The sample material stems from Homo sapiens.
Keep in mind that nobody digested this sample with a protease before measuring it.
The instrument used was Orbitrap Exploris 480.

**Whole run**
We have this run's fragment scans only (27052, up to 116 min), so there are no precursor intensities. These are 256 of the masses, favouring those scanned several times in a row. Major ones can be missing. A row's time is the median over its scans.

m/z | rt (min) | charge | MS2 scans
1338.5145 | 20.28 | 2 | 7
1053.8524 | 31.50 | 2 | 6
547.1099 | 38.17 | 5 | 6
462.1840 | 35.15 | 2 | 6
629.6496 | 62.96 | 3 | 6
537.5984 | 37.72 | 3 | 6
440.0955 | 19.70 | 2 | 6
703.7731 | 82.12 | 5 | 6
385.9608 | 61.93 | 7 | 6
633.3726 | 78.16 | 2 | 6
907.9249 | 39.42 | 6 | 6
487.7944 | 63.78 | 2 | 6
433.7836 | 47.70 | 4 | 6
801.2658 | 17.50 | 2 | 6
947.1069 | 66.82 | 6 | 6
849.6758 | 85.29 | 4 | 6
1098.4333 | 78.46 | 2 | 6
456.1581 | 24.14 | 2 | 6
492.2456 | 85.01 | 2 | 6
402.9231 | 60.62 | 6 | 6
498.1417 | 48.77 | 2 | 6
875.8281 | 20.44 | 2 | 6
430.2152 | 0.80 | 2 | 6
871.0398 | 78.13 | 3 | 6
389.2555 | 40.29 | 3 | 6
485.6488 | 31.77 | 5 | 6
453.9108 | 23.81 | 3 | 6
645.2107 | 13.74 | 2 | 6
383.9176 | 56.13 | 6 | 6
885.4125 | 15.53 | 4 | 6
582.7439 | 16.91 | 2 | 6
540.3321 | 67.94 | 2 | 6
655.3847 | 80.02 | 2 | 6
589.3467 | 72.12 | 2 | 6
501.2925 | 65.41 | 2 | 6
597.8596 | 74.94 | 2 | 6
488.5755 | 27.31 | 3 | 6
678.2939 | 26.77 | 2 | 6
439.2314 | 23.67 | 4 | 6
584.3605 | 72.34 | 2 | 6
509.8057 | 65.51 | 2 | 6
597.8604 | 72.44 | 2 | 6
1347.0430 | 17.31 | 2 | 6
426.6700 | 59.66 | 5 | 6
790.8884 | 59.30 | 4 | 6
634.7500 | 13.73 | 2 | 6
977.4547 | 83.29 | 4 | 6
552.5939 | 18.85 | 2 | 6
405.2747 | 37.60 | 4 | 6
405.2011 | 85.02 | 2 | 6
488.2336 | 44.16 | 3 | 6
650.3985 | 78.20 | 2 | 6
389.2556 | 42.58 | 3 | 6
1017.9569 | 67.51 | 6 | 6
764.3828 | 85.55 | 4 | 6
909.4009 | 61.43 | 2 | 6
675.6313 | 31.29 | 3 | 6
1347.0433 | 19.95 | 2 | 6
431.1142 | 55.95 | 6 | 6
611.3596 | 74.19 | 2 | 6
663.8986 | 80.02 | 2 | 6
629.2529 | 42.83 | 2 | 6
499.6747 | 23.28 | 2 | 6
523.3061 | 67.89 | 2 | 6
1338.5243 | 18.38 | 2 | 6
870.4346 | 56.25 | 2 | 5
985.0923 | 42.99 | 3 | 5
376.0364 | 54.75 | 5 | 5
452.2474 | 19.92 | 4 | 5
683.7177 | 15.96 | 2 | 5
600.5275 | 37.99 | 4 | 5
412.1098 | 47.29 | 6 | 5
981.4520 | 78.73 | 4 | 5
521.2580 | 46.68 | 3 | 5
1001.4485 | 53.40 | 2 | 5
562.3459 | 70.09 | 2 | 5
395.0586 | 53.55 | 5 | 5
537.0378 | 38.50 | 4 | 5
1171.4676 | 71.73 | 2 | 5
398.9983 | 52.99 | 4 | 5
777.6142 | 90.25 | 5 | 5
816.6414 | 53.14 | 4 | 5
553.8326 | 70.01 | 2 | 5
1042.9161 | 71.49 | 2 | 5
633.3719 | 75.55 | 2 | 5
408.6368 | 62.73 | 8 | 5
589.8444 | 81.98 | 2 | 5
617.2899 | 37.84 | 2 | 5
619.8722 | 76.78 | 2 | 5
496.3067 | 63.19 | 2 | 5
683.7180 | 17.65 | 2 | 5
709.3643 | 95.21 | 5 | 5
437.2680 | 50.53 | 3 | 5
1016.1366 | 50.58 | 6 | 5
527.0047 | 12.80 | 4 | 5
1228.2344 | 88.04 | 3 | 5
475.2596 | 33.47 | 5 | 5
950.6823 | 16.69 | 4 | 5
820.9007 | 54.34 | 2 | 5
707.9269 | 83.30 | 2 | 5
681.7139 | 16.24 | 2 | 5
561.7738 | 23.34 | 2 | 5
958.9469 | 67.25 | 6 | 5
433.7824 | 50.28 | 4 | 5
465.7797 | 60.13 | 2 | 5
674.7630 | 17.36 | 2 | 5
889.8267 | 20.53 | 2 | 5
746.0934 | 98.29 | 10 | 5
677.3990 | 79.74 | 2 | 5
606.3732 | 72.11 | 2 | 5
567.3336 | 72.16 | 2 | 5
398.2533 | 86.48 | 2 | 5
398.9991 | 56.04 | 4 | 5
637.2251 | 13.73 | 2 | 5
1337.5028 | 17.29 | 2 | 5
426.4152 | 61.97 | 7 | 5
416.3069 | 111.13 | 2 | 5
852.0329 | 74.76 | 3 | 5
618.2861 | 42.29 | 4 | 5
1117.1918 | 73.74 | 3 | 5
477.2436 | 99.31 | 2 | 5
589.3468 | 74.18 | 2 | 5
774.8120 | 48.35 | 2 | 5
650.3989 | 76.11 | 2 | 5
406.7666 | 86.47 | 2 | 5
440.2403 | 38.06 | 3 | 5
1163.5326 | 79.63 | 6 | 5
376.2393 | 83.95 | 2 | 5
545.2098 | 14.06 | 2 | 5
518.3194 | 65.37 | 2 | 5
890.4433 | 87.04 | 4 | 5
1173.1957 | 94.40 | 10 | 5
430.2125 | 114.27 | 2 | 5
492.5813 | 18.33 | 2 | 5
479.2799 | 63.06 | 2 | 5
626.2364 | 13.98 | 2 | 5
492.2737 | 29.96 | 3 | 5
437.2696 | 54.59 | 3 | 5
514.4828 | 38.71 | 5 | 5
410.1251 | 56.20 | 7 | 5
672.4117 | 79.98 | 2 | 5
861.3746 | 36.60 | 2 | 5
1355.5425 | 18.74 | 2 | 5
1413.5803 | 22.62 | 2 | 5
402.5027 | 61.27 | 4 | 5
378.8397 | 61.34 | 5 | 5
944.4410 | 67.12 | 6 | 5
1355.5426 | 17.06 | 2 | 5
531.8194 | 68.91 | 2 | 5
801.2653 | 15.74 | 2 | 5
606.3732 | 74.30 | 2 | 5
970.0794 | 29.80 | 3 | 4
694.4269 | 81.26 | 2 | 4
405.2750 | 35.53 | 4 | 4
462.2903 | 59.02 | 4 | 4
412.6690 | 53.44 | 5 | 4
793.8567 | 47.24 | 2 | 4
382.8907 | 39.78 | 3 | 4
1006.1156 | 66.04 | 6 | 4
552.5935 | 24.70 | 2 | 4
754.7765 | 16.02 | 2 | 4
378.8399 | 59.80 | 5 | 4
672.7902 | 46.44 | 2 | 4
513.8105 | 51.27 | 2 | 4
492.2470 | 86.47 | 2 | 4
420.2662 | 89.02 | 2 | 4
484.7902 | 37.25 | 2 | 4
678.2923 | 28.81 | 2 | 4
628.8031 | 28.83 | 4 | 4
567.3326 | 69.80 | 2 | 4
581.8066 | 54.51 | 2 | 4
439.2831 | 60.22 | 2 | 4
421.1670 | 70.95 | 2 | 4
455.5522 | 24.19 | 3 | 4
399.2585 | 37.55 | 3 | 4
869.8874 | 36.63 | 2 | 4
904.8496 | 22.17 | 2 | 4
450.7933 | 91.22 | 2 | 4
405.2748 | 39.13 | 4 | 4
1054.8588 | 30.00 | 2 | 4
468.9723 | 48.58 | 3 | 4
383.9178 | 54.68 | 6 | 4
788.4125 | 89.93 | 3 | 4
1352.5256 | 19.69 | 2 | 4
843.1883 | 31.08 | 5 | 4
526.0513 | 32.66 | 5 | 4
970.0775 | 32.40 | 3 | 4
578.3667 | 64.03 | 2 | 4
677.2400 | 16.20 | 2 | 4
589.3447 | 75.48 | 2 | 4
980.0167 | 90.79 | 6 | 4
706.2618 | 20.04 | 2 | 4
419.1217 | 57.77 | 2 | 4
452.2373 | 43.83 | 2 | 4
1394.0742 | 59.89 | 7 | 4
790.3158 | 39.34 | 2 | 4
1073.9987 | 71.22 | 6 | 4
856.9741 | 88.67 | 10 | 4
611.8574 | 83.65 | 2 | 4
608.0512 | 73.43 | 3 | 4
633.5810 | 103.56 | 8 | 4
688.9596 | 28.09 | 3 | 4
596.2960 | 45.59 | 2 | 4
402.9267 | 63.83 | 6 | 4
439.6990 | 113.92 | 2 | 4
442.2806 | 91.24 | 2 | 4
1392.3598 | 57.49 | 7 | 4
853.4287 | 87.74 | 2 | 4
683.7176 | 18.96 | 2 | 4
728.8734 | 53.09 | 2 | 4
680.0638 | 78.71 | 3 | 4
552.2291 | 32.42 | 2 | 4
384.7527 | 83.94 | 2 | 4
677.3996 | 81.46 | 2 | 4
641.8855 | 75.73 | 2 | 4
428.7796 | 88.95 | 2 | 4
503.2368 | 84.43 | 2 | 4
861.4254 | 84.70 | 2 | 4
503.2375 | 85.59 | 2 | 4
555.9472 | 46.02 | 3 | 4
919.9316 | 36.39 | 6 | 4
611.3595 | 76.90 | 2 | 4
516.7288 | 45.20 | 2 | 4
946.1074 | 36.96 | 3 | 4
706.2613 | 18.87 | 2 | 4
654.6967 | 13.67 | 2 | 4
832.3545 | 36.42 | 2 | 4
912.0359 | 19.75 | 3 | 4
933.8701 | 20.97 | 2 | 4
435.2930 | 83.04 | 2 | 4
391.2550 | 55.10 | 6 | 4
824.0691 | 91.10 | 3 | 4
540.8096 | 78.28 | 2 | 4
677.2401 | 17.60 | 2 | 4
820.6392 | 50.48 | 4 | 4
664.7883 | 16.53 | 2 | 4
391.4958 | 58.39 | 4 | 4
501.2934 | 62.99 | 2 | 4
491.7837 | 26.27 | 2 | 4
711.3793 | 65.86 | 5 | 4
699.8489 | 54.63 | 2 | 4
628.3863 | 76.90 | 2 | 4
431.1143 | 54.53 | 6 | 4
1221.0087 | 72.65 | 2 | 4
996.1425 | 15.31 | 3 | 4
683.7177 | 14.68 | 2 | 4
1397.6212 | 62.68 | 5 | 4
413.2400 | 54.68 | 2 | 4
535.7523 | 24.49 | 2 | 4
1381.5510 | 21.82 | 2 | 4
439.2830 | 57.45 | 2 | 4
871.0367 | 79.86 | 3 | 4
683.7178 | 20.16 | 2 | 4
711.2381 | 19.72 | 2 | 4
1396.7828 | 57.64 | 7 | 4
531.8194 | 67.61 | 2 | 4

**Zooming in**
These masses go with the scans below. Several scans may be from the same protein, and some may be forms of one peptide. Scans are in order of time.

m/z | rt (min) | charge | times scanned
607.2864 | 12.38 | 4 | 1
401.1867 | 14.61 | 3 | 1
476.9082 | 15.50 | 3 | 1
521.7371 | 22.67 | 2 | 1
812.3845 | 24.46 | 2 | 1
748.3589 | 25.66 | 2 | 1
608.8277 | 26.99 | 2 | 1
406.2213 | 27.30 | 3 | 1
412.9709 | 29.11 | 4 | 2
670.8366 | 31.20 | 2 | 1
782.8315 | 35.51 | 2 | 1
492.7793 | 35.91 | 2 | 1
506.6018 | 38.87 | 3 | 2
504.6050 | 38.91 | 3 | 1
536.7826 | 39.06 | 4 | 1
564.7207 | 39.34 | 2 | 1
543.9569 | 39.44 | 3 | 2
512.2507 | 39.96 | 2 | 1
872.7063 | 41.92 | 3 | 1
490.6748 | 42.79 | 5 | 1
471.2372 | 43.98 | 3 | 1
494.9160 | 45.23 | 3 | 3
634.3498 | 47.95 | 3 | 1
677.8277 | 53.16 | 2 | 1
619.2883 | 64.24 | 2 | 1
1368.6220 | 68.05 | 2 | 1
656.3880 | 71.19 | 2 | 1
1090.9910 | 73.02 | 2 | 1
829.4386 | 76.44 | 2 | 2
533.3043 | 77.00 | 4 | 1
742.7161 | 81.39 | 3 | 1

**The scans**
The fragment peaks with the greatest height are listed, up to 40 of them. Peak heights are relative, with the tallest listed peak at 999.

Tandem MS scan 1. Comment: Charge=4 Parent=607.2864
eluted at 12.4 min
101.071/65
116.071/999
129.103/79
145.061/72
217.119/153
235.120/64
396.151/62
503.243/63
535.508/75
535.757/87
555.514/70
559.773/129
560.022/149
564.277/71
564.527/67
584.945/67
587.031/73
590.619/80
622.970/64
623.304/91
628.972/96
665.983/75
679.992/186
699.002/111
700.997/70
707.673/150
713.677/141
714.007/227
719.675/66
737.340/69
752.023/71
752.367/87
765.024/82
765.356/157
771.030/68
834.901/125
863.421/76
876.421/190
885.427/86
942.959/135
Call: DGPGSQPGTHPHPHPHPHPGGQTP (prob. 0.60) / none of these (prob. 0.40)
Peak identities: imm. Q 101.071 | y1 116.071 | a2 145.061 | y2 217.119 | b5-18 396.151 | y22^4 564.277 | y22^4 13C 564.527 | int(PHPHPG) 623.304 | y18^3 628.972 | y21^3 719.675 | b22^3 737.340 | y22^3 752.023 | b23^3 771.030 | y17-18^2 885.427 | y18^2 942.959

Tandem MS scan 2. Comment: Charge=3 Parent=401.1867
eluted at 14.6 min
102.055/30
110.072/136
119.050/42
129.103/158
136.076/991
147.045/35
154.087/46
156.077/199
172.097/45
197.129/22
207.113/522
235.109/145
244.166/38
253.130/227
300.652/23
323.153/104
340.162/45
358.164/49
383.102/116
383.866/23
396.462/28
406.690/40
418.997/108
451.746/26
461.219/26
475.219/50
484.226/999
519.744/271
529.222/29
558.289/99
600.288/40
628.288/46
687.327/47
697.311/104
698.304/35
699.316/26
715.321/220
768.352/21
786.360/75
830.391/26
Call: YAPRDC(+57.02)VSPH (prob. 0.99)
Peak identities: imm. H 110.072 | imm. Y 136.076 | y1 156.077 | a2 207.113 | b2 235.109 | y2 253.130 | y8^3 323.153 | y3 340.162 | b8^2 475.219 | y8^2 484.226 | y9^2 519.744 | int(PRDC(+57.02)) 529.222 | int(PRDC(+57.02)V) 628.288 | int(PRDC(+57.02)VS) 715.321

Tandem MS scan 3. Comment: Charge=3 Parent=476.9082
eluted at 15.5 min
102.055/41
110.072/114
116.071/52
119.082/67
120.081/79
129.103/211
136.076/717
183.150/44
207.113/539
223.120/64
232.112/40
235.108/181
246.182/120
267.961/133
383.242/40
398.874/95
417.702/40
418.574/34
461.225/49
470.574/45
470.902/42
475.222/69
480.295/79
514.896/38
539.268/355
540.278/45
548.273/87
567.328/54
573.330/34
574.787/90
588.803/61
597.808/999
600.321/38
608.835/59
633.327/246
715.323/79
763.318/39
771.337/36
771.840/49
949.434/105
Relative to scan 2, this peptide measures about 227.16 Da heavier. The peaks in common include scan 2's b2. Shifted by that mass, divided by the ion's charge: scan 2's y1 to 383.242 (y3 here), y2 to 480.295 (y4 here), y3 to 567.328 (y5 here), y8^2 to 597.808 (y10^2 here), y8^3 to 398.874 (y10^3 here).
Call: YAPRDC(+57.02)VSPHKV (prob. 0.99)
Peak identities: imm. H 110.072 | imm. Y 136.076 | a2 207.113 | b2 235.108 | y2 246.182 | y3 383.242 | y10^3 398.874 | p-18^3 470.902 | y4 480.295 | y9-18^2 540.278 | y5 567.328 | y10-18^2 588.803 | y10^2 597.808 | y11^2 633.327 | int(PRDC(+57.02)VS) 715.323 | b6 763.318

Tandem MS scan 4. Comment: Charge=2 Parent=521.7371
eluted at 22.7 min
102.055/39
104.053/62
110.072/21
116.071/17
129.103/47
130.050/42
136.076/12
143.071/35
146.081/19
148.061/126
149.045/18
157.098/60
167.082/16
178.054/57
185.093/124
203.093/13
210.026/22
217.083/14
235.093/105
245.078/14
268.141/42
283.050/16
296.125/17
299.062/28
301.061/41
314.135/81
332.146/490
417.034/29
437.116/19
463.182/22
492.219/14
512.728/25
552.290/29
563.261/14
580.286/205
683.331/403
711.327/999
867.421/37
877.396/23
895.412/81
Call: (-17.03)-QRPSGAMPSE (prob. 0.99)
Peak identities: imm. E 102.055 | imm. M 104.053 | y1-18 130.050 | y1 148.061 | int(PS-28) 157.098 | int(PS-18) 167.082 | int(PS) 185.093 | y2-18 217.083 | y2 235.093 | b2 268.141 | y3-18 314.135 | y3 332.146 | y4 463.182 | b5-17 492.219 | p-18^2 512.728 | a6 552.290 | b6-17 563.261 | b6 580.286 | a7 683.331 | b7 711.327 | a9 867.421 | b9-18 877.396 | b9 895.412

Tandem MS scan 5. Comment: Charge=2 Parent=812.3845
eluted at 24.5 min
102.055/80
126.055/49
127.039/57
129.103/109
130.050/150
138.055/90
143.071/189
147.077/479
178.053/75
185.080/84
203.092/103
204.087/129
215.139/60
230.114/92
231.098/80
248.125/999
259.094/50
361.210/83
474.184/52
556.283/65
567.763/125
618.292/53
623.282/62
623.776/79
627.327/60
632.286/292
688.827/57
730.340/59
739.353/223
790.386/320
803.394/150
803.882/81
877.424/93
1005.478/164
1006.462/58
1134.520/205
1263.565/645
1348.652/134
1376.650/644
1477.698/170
Call: GVENRAYSQEEITQ (prob. 0.99)
Peak identities: imm. E 102.055 | a2 129.103 | y1-17 130.050 | y1 147.077 | int(IT) 215.139 | y2-18 230.114 | y2-17 231.098 | y2 248.125 | int(EE) 259.094 | y3 361.210 | int(SQEE) 474.184 | b5 556.283 | b10^2 567.763 | b11-18^2 623.282 | b11-17^2 623.776 | b6 627.327 | b11^2 632.286 | b12^2 688.827 | b13^2 739.353 | b7 790.386 | b8 877.424 | b9 1005.478 | b10 1134.520 | b11 1263.565 | a12 1348.652 | b12 1376.650 | b13 1477.698

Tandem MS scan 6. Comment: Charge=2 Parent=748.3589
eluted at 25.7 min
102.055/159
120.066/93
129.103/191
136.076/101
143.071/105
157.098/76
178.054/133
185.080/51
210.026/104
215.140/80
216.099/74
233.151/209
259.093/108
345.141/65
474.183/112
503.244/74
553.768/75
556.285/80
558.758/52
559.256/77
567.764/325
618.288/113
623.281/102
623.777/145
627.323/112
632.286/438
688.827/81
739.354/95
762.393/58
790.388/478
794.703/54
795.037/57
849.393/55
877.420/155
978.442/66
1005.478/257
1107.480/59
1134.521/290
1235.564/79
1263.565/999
Against scan 5, this peptide measures about 128.05 Da lighter. The peaks in common include scan 5's b7, b8, b9, b10, b10^2, b11, b11^2 and b12^2.
Call: GVENRAYSQEEIT (prob. 0.99)
Peak identities: y1-18 102.055 | y1 120.066 | a2 129.103 | imm. Y 136.076 | b2 157.098 | y2-18 215.140 | int(SQ) 216.099 | y2 233.151 | int(EE) 259.093 | int(SQE) 345.141 | int(SQEE) 474.183 | b9^2 503.244 | b5 556.285 | b10-18^2 558.758 | b10-17^2 559.256 | b10^2 567.764 | b11-18^2 623.281 | b11-17^2 623.777 | b6 627.323 | b11^2 632.286 | b12^2 688.827 | p-18^2 739.354 | a7 762.393 | b7 790.388 | b8 877.420 | b9 1005.478 | b10 1134.521 | a11 1235.564 | b11 1263.565

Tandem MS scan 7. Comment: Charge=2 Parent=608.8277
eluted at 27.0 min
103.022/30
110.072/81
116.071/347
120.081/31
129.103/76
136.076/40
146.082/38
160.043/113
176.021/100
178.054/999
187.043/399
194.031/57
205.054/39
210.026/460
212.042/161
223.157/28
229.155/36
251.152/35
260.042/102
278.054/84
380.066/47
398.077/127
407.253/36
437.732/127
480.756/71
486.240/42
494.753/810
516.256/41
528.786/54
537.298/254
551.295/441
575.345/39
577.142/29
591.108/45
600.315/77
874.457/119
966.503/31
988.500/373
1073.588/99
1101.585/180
Call: HIRPAPSDNLP (prob. 0.99)
Peak identities: imm. H 110.072 | y1 116.071 | a2 223.157 | y2 229.155 | b2 251.152 | b3 407.253 | b8^2 437.732 | b9-17^2 486.240 | b9^2 494.753 | b10^2 551.295 | b5 575.345 | p-17^2 600.315 | b8 874.457 | y9 966.503 | b9 988.500 | a10 1073.588 | b10 1101.585

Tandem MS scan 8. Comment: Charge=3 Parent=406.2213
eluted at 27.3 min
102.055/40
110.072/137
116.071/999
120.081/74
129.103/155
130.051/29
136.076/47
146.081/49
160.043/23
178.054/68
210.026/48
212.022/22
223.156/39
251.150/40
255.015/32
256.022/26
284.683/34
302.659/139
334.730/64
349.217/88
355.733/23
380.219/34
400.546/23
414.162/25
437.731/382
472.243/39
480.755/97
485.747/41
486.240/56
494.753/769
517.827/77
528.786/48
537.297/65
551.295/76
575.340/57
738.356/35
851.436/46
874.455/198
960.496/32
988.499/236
The same neutral mass as scan 7, at another charge and at about the same time. The peaks in common include that scan's b2, b5, b8, b8^2, b9, b9^2, b10^2 and y1.
Call: HIRPAPSDNLP (prob. 0.99)
Peak identities: imm. H 110.072 | y1 116.071 | a2 223.156 | b2 251.150 | b7^2 380.219 | p-17^3 400.546 | int(PSDN) 414.162 | b8^2 437.731 | b9-18^2 485.747 | b9-17^2 486.240 | b9^2 494.753 | b10^2 551.295 | b5 575.340 | b8 874.455 | b9 988.499

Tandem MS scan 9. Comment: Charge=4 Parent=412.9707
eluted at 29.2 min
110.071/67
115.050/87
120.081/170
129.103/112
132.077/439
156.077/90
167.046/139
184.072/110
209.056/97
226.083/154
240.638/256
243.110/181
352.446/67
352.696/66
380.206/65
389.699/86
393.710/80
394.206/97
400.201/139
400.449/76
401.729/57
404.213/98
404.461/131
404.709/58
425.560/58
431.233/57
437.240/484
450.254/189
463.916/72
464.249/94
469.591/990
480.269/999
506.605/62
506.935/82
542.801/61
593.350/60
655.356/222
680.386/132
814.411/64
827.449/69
Call: NQPPQKEFSIPRAH (prob. 0.99)
Peak identities: imm. H 110.071 | imm. F 120.081 | y1 156.077 | b2-17 226.083 | y4^2 240.638 | b2 243.110 | y12^4 352.446 | y12^4 13C 352.696 | y11^3 437.240 | y12^3 469.591 | y4 480.269 | y9^2 542.801 | y5 593.350 | y11^2 655.356 | y6 680.386 | y7 827.449

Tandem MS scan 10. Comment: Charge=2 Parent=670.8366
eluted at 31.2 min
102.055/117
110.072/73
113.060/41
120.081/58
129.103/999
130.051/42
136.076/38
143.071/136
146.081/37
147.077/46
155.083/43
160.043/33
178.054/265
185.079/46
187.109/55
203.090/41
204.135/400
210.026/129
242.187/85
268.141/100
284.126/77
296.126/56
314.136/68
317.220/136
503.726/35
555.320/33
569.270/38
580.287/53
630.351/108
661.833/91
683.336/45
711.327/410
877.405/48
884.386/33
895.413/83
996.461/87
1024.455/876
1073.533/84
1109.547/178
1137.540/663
Relative to scan 4, this peptide measures about 298.20 Da heavier. Recurring here: that scan's b2, b6, b7 and b9. Moved by the same mass: scan 4's y3 to 630.351 (y6 here).
Call: (-17.03)-QRPSGAMPSEIKG (prob. 0.99)
Peak identities: imm. E 102.055 | y2-17 187.109 | y2 204.135 | int(IK) 242.187 | b2 268.141 | int(PSE-18) 296.126 | int(PSE) 314.136 | y3 317.220 | b10-18^2 503.726 | b11^2 569.270 | b6 580.287 | y6 630.351 | p-18^2 661.833 | a7 683.336 | b7 711.327 | b9-18 877.405 | b9 895.413 | a10 996.461 | b10 1024.455 | y11 1073.533 | a11 1109.547 | b11 1137.540

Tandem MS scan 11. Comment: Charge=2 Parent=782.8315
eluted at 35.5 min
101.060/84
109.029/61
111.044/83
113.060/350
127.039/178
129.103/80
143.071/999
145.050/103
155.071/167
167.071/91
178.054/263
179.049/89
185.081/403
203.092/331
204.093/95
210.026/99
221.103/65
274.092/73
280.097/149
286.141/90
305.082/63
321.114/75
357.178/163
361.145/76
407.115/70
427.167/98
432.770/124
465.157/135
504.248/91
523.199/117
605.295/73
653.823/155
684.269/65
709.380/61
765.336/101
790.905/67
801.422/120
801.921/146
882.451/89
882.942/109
Call: none found

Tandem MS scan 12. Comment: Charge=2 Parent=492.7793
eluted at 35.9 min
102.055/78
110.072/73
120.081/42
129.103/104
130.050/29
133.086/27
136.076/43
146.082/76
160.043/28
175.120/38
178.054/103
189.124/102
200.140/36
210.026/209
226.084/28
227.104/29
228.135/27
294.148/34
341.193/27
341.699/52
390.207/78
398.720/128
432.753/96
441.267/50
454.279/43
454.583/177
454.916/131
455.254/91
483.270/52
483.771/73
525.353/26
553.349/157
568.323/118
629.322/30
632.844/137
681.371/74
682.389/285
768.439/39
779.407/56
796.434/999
Call: SPRIVENLG (prob. 0.99)
Peak identities: imm. E 102.055 | y2 189.124 | int(NL-28) 200.140 | int(NL) 228.135 | b3 341.193 | b6^2 341.699 | b7-17^2 390.207 | b7^2 398.720 | b4 454.279 | p-18^2 483.771 | a5 525.353 | b5 553.349 | b6 682.389 | a7 768.439 | b7-17 779.407 | b7 796.434

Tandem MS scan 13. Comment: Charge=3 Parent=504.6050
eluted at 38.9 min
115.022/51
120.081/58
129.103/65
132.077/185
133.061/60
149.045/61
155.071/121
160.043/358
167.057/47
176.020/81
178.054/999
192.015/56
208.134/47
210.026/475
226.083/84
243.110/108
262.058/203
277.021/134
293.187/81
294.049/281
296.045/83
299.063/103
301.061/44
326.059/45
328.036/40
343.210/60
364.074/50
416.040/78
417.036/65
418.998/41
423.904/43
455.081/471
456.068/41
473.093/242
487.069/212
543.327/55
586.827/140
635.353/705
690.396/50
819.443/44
Relative to scan 9, this peptide measures about 137.06 Da lighter. The peaks in common include scan 9's b2. Moved by the same mass, divided by the ion's charge: scan 9's y4 to 343.210 (y3 here), y6 to 543.327 (y5 here), y7 to 690.396 (y6 here), y11^2 to 586.827 (y10^2 here), y12^3 to 423.904 (y11^3 here).
Call: NQPPQKEFSIPRA (prob. 0.99)
Peak identities: imm. F 120.081 | b2-17 226.083 | b2 243.110 | y3 343.210 | y11^3 423.904 | y5 543.327 | y10^2 586.827 | y11^2 635.353 | y6 690.396 | y7 819.443

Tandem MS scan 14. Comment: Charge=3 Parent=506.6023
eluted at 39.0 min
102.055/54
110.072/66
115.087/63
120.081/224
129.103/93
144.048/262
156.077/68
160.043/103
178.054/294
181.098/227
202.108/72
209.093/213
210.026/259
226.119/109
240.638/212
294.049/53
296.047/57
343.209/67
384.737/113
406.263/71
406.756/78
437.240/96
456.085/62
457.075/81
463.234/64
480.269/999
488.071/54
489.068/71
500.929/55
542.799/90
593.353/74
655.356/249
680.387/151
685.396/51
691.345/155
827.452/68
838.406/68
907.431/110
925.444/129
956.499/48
Compared with scan 9, this peptide measures about 131.07 Da lighter. Shared peaks include that scan's y4, y4^2, y5, y6, y7, y9^2, y11^2 and y11^3.
Call: (-17.03)-QPPQKEFSIPRAH (prob. 0.99)
Peak identities: imm. E 102.055 | imm. H 110.072 | imm. F 120.081 | y1 156.077 | a2 181.098 | b2 209.093 | int(PQ) 226.119 | y4^2 240.638 | y11^3 437.240 | y4 480.269 | p-17^3 500.929 | y9^2 542.799 | y5 593.353 | y11^2 655.356 | y6 680.387 | b6 691.345 | y7 827.452 | b7 838.406 | b8-18 907.431 | b8 925.444 | y8 956.499

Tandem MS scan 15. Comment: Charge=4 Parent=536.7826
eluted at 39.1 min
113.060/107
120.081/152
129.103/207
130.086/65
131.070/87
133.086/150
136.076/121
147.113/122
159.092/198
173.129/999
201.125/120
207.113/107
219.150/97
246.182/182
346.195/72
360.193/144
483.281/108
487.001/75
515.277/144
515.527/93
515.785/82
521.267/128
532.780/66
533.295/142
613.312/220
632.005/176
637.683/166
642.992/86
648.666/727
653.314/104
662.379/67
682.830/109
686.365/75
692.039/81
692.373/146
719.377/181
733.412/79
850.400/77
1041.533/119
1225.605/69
Call: SIPRAHAWPSPYKDYEVK (prob. 0.99)
Peak identities: y1-18 129.103 | y1-17 130.086 | imm. Y 136.076 | y1 147.113 | imm. W 159.092 | a2 173.129 | b2 201.125 | y2 246.182 | y8^2 521.267 | int(PRAHA) 533.295 | y10^2 613.312 | y16^3 648.666 | y5 653.314 | b6 662.379 | y17^3 686.365 | int(PRAHAW) 719.377 | b7 733.412 | y8 1041.533 | y10 1225.605

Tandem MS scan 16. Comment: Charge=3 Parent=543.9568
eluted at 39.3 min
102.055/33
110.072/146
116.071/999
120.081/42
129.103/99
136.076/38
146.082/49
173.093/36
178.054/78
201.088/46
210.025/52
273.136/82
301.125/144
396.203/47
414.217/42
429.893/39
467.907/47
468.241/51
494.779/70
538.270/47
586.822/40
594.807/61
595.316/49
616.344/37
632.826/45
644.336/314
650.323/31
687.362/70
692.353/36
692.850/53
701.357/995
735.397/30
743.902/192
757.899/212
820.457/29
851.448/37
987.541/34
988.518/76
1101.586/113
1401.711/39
Against scan 8, the neutral mass is about 413.21 Da heavier. Shared peaks include that scan's y1. Moved by the same mass, divided by the ion's charge: that scan's b7^2 to 586.822 (b10^2 here), b8^2 to 644.336 (b11^2 here), b9 to 1401.711 (b12 here), b9^2 to 701.357 (b12^2 here), b10^2 to 757.899 (b13^2 here).
Call: HYLHIRPAPSDNLP (prob. 0.99)
Peak identities: imm. H 110.072 | y1 116.071 | imm. Y 136.076 | a2 273.136 | b3-18 396.203 | b3 414.217 | b8^2 494.779 | b10^2 586.822 | b11^2 644.336 | b12-18^2 692.353 | b12-17^2 692.850 | b12^2 701.357 | b13^2 757.899 | b6 820.457 | b12 1401.711

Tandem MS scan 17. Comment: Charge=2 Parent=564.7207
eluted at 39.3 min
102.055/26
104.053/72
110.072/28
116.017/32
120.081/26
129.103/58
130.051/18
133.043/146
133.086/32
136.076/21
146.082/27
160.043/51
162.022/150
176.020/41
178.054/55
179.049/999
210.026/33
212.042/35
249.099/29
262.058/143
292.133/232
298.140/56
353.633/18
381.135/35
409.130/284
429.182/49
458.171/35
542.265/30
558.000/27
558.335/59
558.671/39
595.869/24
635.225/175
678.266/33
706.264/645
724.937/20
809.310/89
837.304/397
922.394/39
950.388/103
Call: (-17.03)-QHC(+57.02)PEAMIC(+57.02) (prob. 0.99)
Peak identities: imm. E 102.055 | imm. M 104.053 | imm. H 110.072 | imm. C(cam) 133.043 | y1 179.049 | b2 249.099 | y2 292.133 | int(PEA) 298.140 | b6^2 353.633 | a3 381.135 | b3 409.130 | int(PEAM) 429.182 | int(C(+57.02)PEA) 458.171 | int(PEAMI) 542.265 | b5 635.225 | a6 678.266 | b6 706.264 | a7 809.310 | b7 837.304 | a8 922.394 | b8 950.388

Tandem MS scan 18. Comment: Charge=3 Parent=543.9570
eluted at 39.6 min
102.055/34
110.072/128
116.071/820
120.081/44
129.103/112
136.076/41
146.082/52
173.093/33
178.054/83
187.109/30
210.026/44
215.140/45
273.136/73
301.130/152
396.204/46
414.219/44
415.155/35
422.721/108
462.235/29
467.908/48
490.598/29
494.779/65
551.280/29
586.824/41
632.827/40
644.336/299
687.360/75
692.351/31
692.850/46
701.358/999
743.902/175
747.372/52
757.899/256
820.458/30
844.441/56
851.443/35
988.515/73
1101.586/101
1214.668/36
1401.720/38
The same precursor as scan 16 and at about the same time. The peaks in common include that scan's b6, b8^2, b10^2, b11^2, b12, b12^2, b13^2 and y1.
Call: HYLHIRPAPSDNLP (prob. 0.99)
Peak identities: imm. H 110.072 | y1 116.071 | imm. Y 136.076 | a2 273.136 | b2 301.130 | b3-18 396.204 | b3 414.219 | b8^2 494.779 | b4 551.280 | b10^2 586.824 | b11^2 644.336 | b12-18^2 692.351 | b12-17^2 692.850 | b12^2 701.358 | b13^2 757.899 | b6 820.458 | b12 1401.720

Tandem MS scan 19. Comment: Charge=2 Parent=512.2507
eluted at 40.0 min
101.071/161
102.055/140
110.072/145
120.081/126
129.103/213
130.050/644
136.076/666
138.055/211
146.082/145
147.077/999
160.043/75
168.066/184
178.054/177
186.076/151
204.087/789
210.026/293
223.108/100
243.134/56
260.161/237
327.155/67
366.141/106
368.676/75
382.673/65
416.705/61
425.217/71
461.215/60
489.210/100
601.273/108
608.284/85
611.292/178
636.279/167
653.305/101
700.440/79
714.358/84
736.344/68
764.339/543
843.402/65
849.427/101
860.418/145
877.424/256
Call: YSTHFQLQ (prob. 0.99)
Peak identities: imm. Q 101.071 | imm. H 110.072 | imm. F 120.081 | y1-17 130.050 | imm. Y 136.076 | y1 147.077 | a2 223.108 | y2-17 243.134 | y2 260.161 | b6^2 382.673 | a4 461.215 | b4 489.210 | a5 608.284 | b5 636.279 | a6 736.344 | b6 764.339 | y7-17 843.402 | a7 849.427 | b7 877.424

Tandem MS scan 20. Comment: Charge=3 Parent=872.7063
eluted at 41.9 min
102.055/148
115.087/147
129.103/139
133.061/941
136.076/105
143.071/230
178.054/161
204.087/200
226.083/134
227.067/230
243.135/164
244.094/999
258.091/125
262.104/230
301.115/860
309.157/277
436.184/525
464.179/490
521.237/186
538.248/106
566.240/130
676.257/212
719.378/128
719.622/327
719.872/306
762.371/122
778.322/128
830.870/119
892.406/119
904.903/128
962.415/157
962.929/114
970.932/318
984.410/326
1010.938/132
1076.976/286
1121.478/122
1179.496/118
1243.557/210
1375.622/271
Call: DQGYPDPPNPC(+57.02)PVGKTADDGC(+57.02)LEN (prob. 0.90)
Peak identities: imm. E 102.055 | y1 133.061 | imm. Y 136.076 | b2-18 226.083 | b2-17 227.067 | int(LE) 243.135 | b2 244.094 | int(PC(+57.02)) 258.091 | y2 262.104 | b3 301.115 | int(PPN) 309.157 | a4 436.184 | b4 464.179 | int(PDPPN) 521.237 | int(PPNPC(+57.02)) 566.240 | b6 676.257 | y18-17^2 962.415 | y18^2 970.932 | b9 984.410 | y20^2 1076.976 | y11 1179.496 | y13 1375.622

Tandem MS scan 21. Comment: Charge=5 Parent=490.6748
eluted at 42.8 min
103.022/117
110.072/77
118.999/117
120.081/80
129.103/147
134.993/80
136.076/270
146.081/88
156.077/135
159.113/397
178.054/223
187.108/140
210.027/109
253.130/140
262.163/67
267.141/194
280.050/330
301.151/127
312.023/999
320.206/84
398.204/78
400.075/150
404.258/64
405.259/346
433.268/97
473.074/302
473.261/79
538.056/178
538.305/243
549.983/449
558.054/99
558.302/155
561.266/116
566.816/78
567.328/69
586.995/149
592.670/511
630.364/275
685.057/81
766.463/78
Call: SVNPYLQGQRLDNVVAKKSVPH (prob. 0.99)
Peak identities: imm. H 110.072 | imm. Y 136.076 | y1 156.077 | a2 159.113 | b2 187.108 | y2 253.130 | b3 301.151 | b4 398.204 | y8^2 433.268 | y15^3 549.983 | b5 561.266 | y5 567.328 | y16^3 592.670 | y17^3 630.364 | y7 766.463

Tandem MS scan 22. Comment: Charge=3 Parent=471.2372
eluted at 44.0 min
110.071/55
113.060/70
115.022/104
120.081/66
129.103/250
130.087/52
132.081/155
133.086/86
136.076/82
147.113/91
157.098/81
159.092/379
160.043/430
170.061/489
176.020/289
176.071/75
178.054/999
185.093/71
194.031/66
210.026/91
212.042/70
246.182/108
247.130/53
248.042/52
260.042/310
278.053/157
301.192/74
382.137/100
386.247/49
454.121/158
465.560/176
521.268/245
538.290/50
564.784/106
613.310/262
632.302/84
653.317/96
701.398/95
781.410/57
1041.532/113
Compared with scan 15, the neutral mass is about 732.41 Da lighter. Recurring here: that scan's y1, y2, y5, y8, y8^2 and y10^2.
Call: WPSPYKDYEVK (prob. 0.99)
Peak identities: y1-18 129.103 | y1-17 130.087 | imm. Y 136.076 | y1 147.113 | imm. W 159.092 | y2 246.182 | p-17^3 465.560 | y8^2 521.268 | y4 538.290 | y9^2 564.784 | y10^2 613.310 | y5 653.317 | y6 781.410 | y8 1041.532

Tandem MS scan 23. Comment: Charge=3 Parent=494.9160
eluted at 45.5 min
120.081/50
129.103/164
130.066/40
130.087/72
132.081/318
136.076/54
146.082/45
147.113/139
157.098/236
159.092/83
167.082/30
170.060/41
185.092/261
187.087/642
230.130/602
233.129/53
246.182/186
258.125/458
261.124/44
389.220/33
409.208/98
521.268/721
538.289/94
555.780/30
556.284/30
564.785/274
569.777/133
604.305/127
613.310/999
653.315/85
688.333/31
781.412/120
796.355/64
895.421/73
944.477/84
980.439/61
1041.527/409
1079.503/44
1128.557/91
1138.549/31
Against scan 22, the neutral mass is about 71.04 Da heavier. The peaks in common include that scan's y2, y4, y5, y6, y8, y8^2, y9^2 and y10^2.
Call: AWPSPYKDYEVK (prob. 0.99)
Peak identities: y1-18 129.103 | y1-17 130.087 | imm. Y 136.076 | y1 147.113 | int(PS-28) 157.098 | imm. W 159.092 | int(PS-18) 167.082 | int(PS) 185.092 | a2 230.130 | int(PY-28) 233.129 | y2 246.182 | b2 258.125 | int(PY) 261.124 | int(PYK) 389.220 | y10^3 409.208 | y8^2 521.268 | y4 538.289 | y9-18^2 555.780 | y9-18^2 13C 556.284 | y9^2 564.785 | y10-18^2 604.305 | y10^2 613.310 | y5 653.315 | int(PSPYKD) 688.333 | y6 781.412 | int(PYKDYE) 796.355 | y7 944.477 | y8 1041.527 | y9 1128.557

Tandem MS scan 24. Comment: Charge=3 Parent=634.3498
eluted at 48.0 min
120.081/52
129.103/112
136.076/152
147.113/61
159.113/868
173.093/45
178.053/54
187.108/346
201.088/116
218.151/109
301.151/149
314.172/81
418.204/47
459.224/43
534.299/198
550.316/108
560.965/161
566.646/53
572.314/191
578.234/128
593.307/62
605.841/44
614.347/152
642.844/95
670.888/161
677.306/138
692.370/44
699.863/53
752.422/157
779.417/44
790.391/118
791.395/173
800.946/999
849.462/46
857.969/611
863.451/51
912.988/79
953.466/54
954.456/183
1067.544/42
Compared with scan 21, this peptide measures about 548.31 Da lighter. Recurring here: that scan's b2 and b3. Shifted by that mass, divided by the ion's charge: that scan's y7 to 218.151 (y2 here), y8^2 to 159.113 (y3^2 here).
Call: SVNPYLQGQRLDNVVAK (prob. 0.99)
Peak identities: y1-18 129.103 | imm. Y 136.076 | y1 147.113 | y3^2 159.113 | b2 187.108 | y2 218.151 | b3 301.151 | y14^3 534.299 | y10^2 550.316 | y15^3 572.314 | y11^2 614.347 | y12^2 670.888 | y13^2 752.422 | y14^2 800.946 | y15-17^2 849.462 | y15^2 857.969

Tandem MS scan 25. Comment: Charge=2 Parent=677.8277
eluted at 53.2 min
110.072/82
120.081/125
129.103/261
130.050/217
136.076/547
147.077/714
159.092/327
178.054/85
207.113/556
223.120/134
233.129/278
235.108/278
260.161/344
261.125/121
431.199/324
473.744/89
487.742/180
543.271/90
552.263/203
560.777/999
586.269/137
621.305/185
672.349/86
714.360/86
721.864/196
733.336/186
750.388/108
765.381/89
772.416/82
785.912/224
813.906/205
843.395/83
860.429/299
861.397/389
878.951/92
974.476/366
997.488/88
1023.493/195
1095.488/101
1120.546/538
Compared with scan 19, this peptide measures about 331.15 Da heavier. Recurring here: that scan's y1 and y2. Moved by the same mass: that scan's b6 to 1095.488 (b9 here).
Call: YAPYSTHFQLQ (prob. 0.99)
Peak identities: imm. H 110.072 | imm. F 120.081 | y1-17 130.050 | imm. Y 136.076 | y1 147.077 | a2 207.113 | int(PY-28) 233.129 | b2 235.108 | y2 260.161 | int(PY) 261.125 | y9-17^2 552.263 | y9^2 560.777 | y5 672.349 | int(PYSTHF) 733.336 | y7-17 843.395 | y7 860.429 | y8 1023.493 | b9 1095.488 | y9 1120.546

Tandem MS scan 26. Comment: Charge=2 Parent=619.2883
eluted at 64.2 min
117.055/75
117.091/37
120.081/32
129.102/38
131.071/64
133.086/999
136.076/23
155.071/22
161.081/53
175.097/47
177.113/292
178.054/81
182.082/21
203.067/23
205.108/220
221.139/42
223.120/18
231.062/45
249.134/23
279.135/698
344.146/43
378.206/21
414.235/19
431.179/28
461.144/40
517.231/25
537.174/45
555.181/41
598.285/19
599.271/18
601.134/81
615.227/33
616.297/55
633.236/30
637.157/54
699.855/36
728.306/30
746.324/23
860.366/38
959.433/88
Call: DDISDSLNVPY (prob. 0.99)
Peak identities: imm. Y 136.076 | y1 182.082 | a2 203.067 | b2 231.062 | y2 279.135 | b3 344.146 | y3 378.206 | int(SLNV) 414.235 | b4 431.179 | b6-18 615.227 | b6 633.236 | b7-18 728.306 | b7 746.324 | b8 860.366 | b9 959.433

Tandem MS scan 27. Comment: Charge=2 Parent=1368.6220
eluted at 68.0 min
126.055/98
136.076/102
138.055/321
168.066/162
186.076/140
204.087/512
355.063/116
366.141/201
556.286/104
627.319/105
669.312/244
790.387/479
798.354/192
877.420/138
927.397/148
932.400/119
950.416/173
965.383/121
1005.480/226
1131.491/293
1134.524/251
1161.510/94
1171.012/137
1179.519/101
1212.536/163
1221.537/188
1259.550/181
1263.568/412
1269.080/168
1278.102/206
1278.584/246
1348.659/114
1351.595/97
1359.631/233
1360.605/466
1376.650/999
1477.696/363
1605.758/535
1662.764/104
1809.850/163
Against scan 5, this peptide measures about 1112.47 Da heavier. Shared peaks include that scan's b6, b7, b8, b9, b10, b11, b12 and b13. Shifted by that mass: that scan's y1 to 1259.550 (y11 here), y2 to 1360.605 (y12 here).
Call: GVENRAYSQEEITQGFEETGDTLY (prob. 0.99)
Peak identities: imm. Y 136.076 | b5 556.286 | b6 627.319 | y6 669.312 | b7 790.387 | y7 798.354 | b8 877.420 | y8 927.397 | b9 1005.480 | y10 1131.491 | b10 1134.524 | b21^2 1171.012 | b22-18^2 1212.536 | b22^2 1221.537 | y11 1259.550 | b11 1263.568 | b23-18^2 1269.080 | a12 1348.659 | p-18^2 1359.631 | y12 1360.605 | b12 1376.650 | b13 1477.696 | b14 1605.758 | b15 1662.764 | b16 1809.850

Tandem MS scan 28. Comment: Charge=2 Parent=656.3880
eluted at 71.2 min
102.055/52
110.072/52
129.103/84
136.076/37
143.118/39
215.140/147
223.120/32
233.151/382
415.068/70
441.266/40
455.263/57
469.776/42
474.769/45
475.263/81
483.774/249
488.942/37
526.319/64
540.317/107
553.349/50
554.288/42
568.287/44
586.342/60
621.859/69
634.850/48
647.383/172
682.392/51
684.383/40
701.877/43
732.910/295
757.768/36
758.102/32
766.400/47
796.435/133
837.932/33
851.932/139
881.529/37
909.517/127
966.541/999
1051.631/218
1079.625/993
Against scan 12, this peptide measures about 327.22 Da heavier. Recurring here: scan 12's b5, b6 and b7.
Call: SPRIVENLGILT (prob. 0.99)
Peak identities: y1-18 102.055 | y2-18 215.140 | y2 233.151 | b8^2 455.263 | b9-18^2 474.769 | b9-17^2 475.263 | b9^2 483.774 | b10^2 540.317 | b5 553.349 | p-18^2 647.383 | b6 682.392 | b7 796.435 | a8 881.529 | b8 909.517 | b9 966.541 | a10 1051.631 | b10 1079.625

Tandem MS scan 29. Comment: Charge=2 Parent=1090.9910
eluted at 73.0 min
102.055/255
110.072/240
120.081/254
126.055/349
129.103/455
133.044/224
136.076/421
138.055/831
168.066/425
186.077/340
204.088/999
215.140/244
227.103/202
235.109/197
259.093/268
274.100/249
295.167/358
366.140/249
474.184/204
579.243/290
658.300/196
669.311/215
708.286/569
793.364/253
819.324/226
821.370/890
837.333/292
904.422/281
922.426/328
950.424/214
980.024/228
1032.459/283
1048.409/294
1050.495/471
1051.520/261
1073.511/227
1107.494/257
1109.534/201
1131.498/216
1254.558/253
Against scan 27, this peptide measures about 555.26 Da lighter. Shared peaks include scan 27's y6 and y10. Moved by the same mass: that scan's b12 to 821.370 (b7 here), b13 to 922.426 (b8 here), b15 to 1107.494 (b10 here).
Call: AYSQEEITQGFEETGDTLY (prob. 0.90)
Peak identities: imm. E 102.055 | imm. F 120.081 | imm. Y 136.076 | b2 235.109 | y2 295.167 | int(SQEE) 474.184 | b5 579.243 | y6 669.311 | b6 708.286 | b7 821.370 | b8 922.426 | b9-18 1032.459 | b10 1107.494 | y10 1131.498 | b11 1254.558

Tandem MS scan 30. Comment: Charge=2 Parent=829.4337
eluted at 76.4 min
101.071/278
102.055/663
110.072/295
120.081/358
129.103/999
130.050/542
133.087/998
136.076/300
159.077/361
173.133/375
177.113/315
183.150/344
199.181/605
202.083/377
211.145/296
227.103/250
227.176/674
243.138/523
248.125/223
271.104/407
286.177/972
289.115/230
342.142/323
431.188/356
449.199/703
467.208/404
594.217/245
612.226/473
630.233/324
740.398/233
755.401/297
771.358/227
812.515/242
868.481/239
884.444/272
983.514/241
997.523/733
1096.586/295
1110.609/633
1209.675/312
Call: LILEGNDIELVSNSAA (prob. 0.90)
Peak identities: imm. E 102.055 | a2 199.181 | b2 227.176 | y3 248.125 | int(SNS-18) 271.104 | int(SNS) 289.115 | y5-18 431.188 | y5 449.199 | b7 755.401 | b8 868.481 | b9 997.523 | b10 1110.609 | b11 1209.675

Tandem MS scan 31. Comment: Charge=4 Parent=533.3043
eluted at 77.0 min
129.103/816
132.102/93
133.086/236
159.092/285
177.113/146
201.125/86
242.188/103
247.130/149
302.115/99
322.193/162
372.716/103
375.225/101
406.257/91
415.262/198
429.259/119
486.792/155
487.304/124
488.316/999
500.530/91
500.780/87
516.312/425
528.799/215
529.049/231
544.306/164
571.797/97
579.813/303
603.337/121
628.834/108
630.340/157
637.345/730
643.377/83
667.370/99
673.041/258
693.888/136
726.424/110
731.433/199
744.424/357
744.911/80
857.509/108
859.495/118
Call: LKKSADTLWDIQKDLKDL (prob. 0.99)
Peak identities: y1 132.102 | imm. W 159.092 | b2 242.188 | y2 247.130 | int(WD) 302.115 | b6^2 322.193 | b7^2 372.716 | y3 375.225 | b8^2 429.259 | y8^2 486.792 | y4 488.316 | p-18^4 528.799 | p-17^4 529.049 | y9^2 544.306 | b10^2 579.813 | y5 603.337 | y10-17^2 628.834 | y16^3 630.340 | y10^2 637.345 | b6 643.377 | y17^3 673.041 | y11^2 693.888 | b7-18 726.424 | y6 731.433 | b7 744.424 | b8 857.509 | y7 859.495

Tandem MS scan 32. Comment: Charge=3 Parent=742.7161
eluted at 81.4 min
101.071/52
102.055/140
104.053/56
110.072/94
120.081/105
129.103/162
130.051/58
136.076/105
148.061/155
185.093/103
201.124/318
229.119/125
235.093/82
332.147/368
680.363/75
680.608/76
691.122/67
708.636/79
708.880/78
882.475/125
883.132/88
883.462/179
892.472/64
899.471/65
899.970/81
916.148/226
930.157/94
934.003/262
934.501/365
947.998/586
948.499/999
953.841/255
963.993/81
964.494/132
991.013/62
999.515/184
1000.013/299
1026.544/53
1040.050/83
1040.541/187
Compared with scan 4, the neutral mass is about 1183.67 Da heavier. The peaks in common include that scan's y1, y2 and y3.
Call: DLAELDQLLRQRPSGAMPSE (prob. 0.90)
Peak identities: imm. Q 101.071 | imm. E 102.055 | imm. M 104.053 | y1-18 130.051 | y1 148.061 | a2 201.124 | b2 229.119 | y2 235.093 | y3 332.147 | b16^2 882.475 | y16^2 899.471 | y16^2 13C 899.970 | b17^2 947.998 | b17^2 13C 948.499 | y17^2 963.993 | y17^2 13C 964.494 | y18^2 999.515 | y18^2 13C 1000.013 | b19^2 1040.050

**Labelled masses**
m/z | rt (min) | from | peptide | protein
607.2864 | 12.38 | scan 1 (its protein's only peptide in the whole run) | DGPGSQPGTHPHPHPHPHPGGQTP (uncertain) | NBL1, if the peptide is right (rests on one peptide)
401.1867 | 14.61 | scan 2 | YAPRDC(+57.02)VSPH | B4GALT1
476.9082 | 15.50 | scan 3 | YAPRDC(+57.02)VSPHKV | B4GALT1
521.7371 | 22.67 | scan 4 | (-17.03)-QRPSGAMPSE | NOG
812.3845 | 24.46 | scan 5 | GVENRAYSQEEITQ | GPRC5A
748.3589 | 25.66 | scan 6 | GVENRAYSQEEIT | GPRC5A
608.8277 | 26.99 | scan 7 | HIRPAPSDNLP | NOG
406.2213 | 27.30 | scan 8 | HIRPAPSDNLP | NOG
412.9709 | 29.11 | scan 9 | NQPPQKEFSIPRAH | GPRC5A
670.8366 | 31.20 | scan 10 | (-17.03)-QRPSGAMPSEIKG | NOG
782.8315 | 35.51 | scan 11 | unlabelled | -
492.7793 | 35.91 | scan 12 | SPRIVENLG | EPS8L2
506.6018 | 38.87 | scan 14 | (-17.03)-QPPQKEFSIPRAH | GPRC5A
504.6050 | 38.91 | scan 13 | NQPPQKEFSIPRA | GPRC5A
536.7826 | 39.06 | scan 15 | SIPRAHAWPSPYKDYEVK | GPRC5A
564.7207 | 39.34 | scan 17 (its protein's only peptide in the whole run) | (-17.03)-QHC(+57.02)PEAMIC(+57.02) | MDH2 (rests on one peptide)
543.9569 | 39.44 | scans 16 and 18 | HYLHIRPAPSDNLP | NOG
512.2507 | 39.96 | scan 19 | YSTHFQLQ | GPRC5A
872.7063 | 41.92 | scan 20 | DQGYPDPPNPC(+57.02)PVGKTADDGC(+57.02)LEN | SCG5
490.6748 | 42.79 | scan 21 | SVNPYLQGQRLDNVVAKKSVPH | SCG5
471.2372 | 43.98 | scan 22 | WPSPYKDYEVK | GPRC5A
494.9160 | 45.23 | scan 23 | AWPSPYKDYEVK | GPRC5A
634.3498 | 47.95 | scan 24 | SVNPYLQGQRLDNVVAK | SCG5
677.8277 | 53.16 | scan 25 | YAPYSTHFQLQ | GPRC5A
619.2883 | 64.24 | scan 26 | DDISDSLNVPY | MEP1B
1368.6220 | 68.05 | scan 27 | GVENRAYSQEEITQGFEETGDTLY | GPRC5A
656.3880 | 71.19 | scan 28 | SPRIVENLGILT | EPS8L2
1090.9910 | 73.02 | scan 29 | AYSQEEITQGFEETGDTLY | GPRC5A
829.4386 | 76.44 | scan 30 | LILEGNDIELVSNSAA | RPL9
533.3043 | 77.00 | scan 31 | LKKSADTLWDIQKDLKDL | LDHB
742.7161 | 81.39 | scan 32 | DLAELDQLLRQRPSGAMPSE | NOG

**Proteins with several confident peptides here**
- Scans 2 and 3: 2 peptides of Beta-1,4-galactosyltransferase 1 (B4GALT1, P15291). These scans cover residues 167-178 of its 398 residues.
- Scans 4, 7, 8, 10, 16, 18 and 32: 5 peptides of Noggin (NOG, Q13253). These scans cover residues 29-42 and 100-122 of its 232 residues.
- Scans 5, 6, 9, 13, 14, 15, 19, 22, 23, 25, 27 and 29: 12 peptides of Retinoic acid-induced protein 3 (GPRC5A, Q8NFJ5). These scans cover residues 294-353 of its 357 residues.
- Scans 12 and 28: 2 peptides of Epidermal growth factor receptor kinase substrate 8-like protein 2 (EPS8L2, Q9H6S3). These scans cover residues 643-654 of its 715 residues.
- Scans 20, 21 and 24: 3 peptides of Neuroendocrine protein 7B2 (SCG5, P05408). These scans cover residues 110-133 and 182-203 of its 212 residues.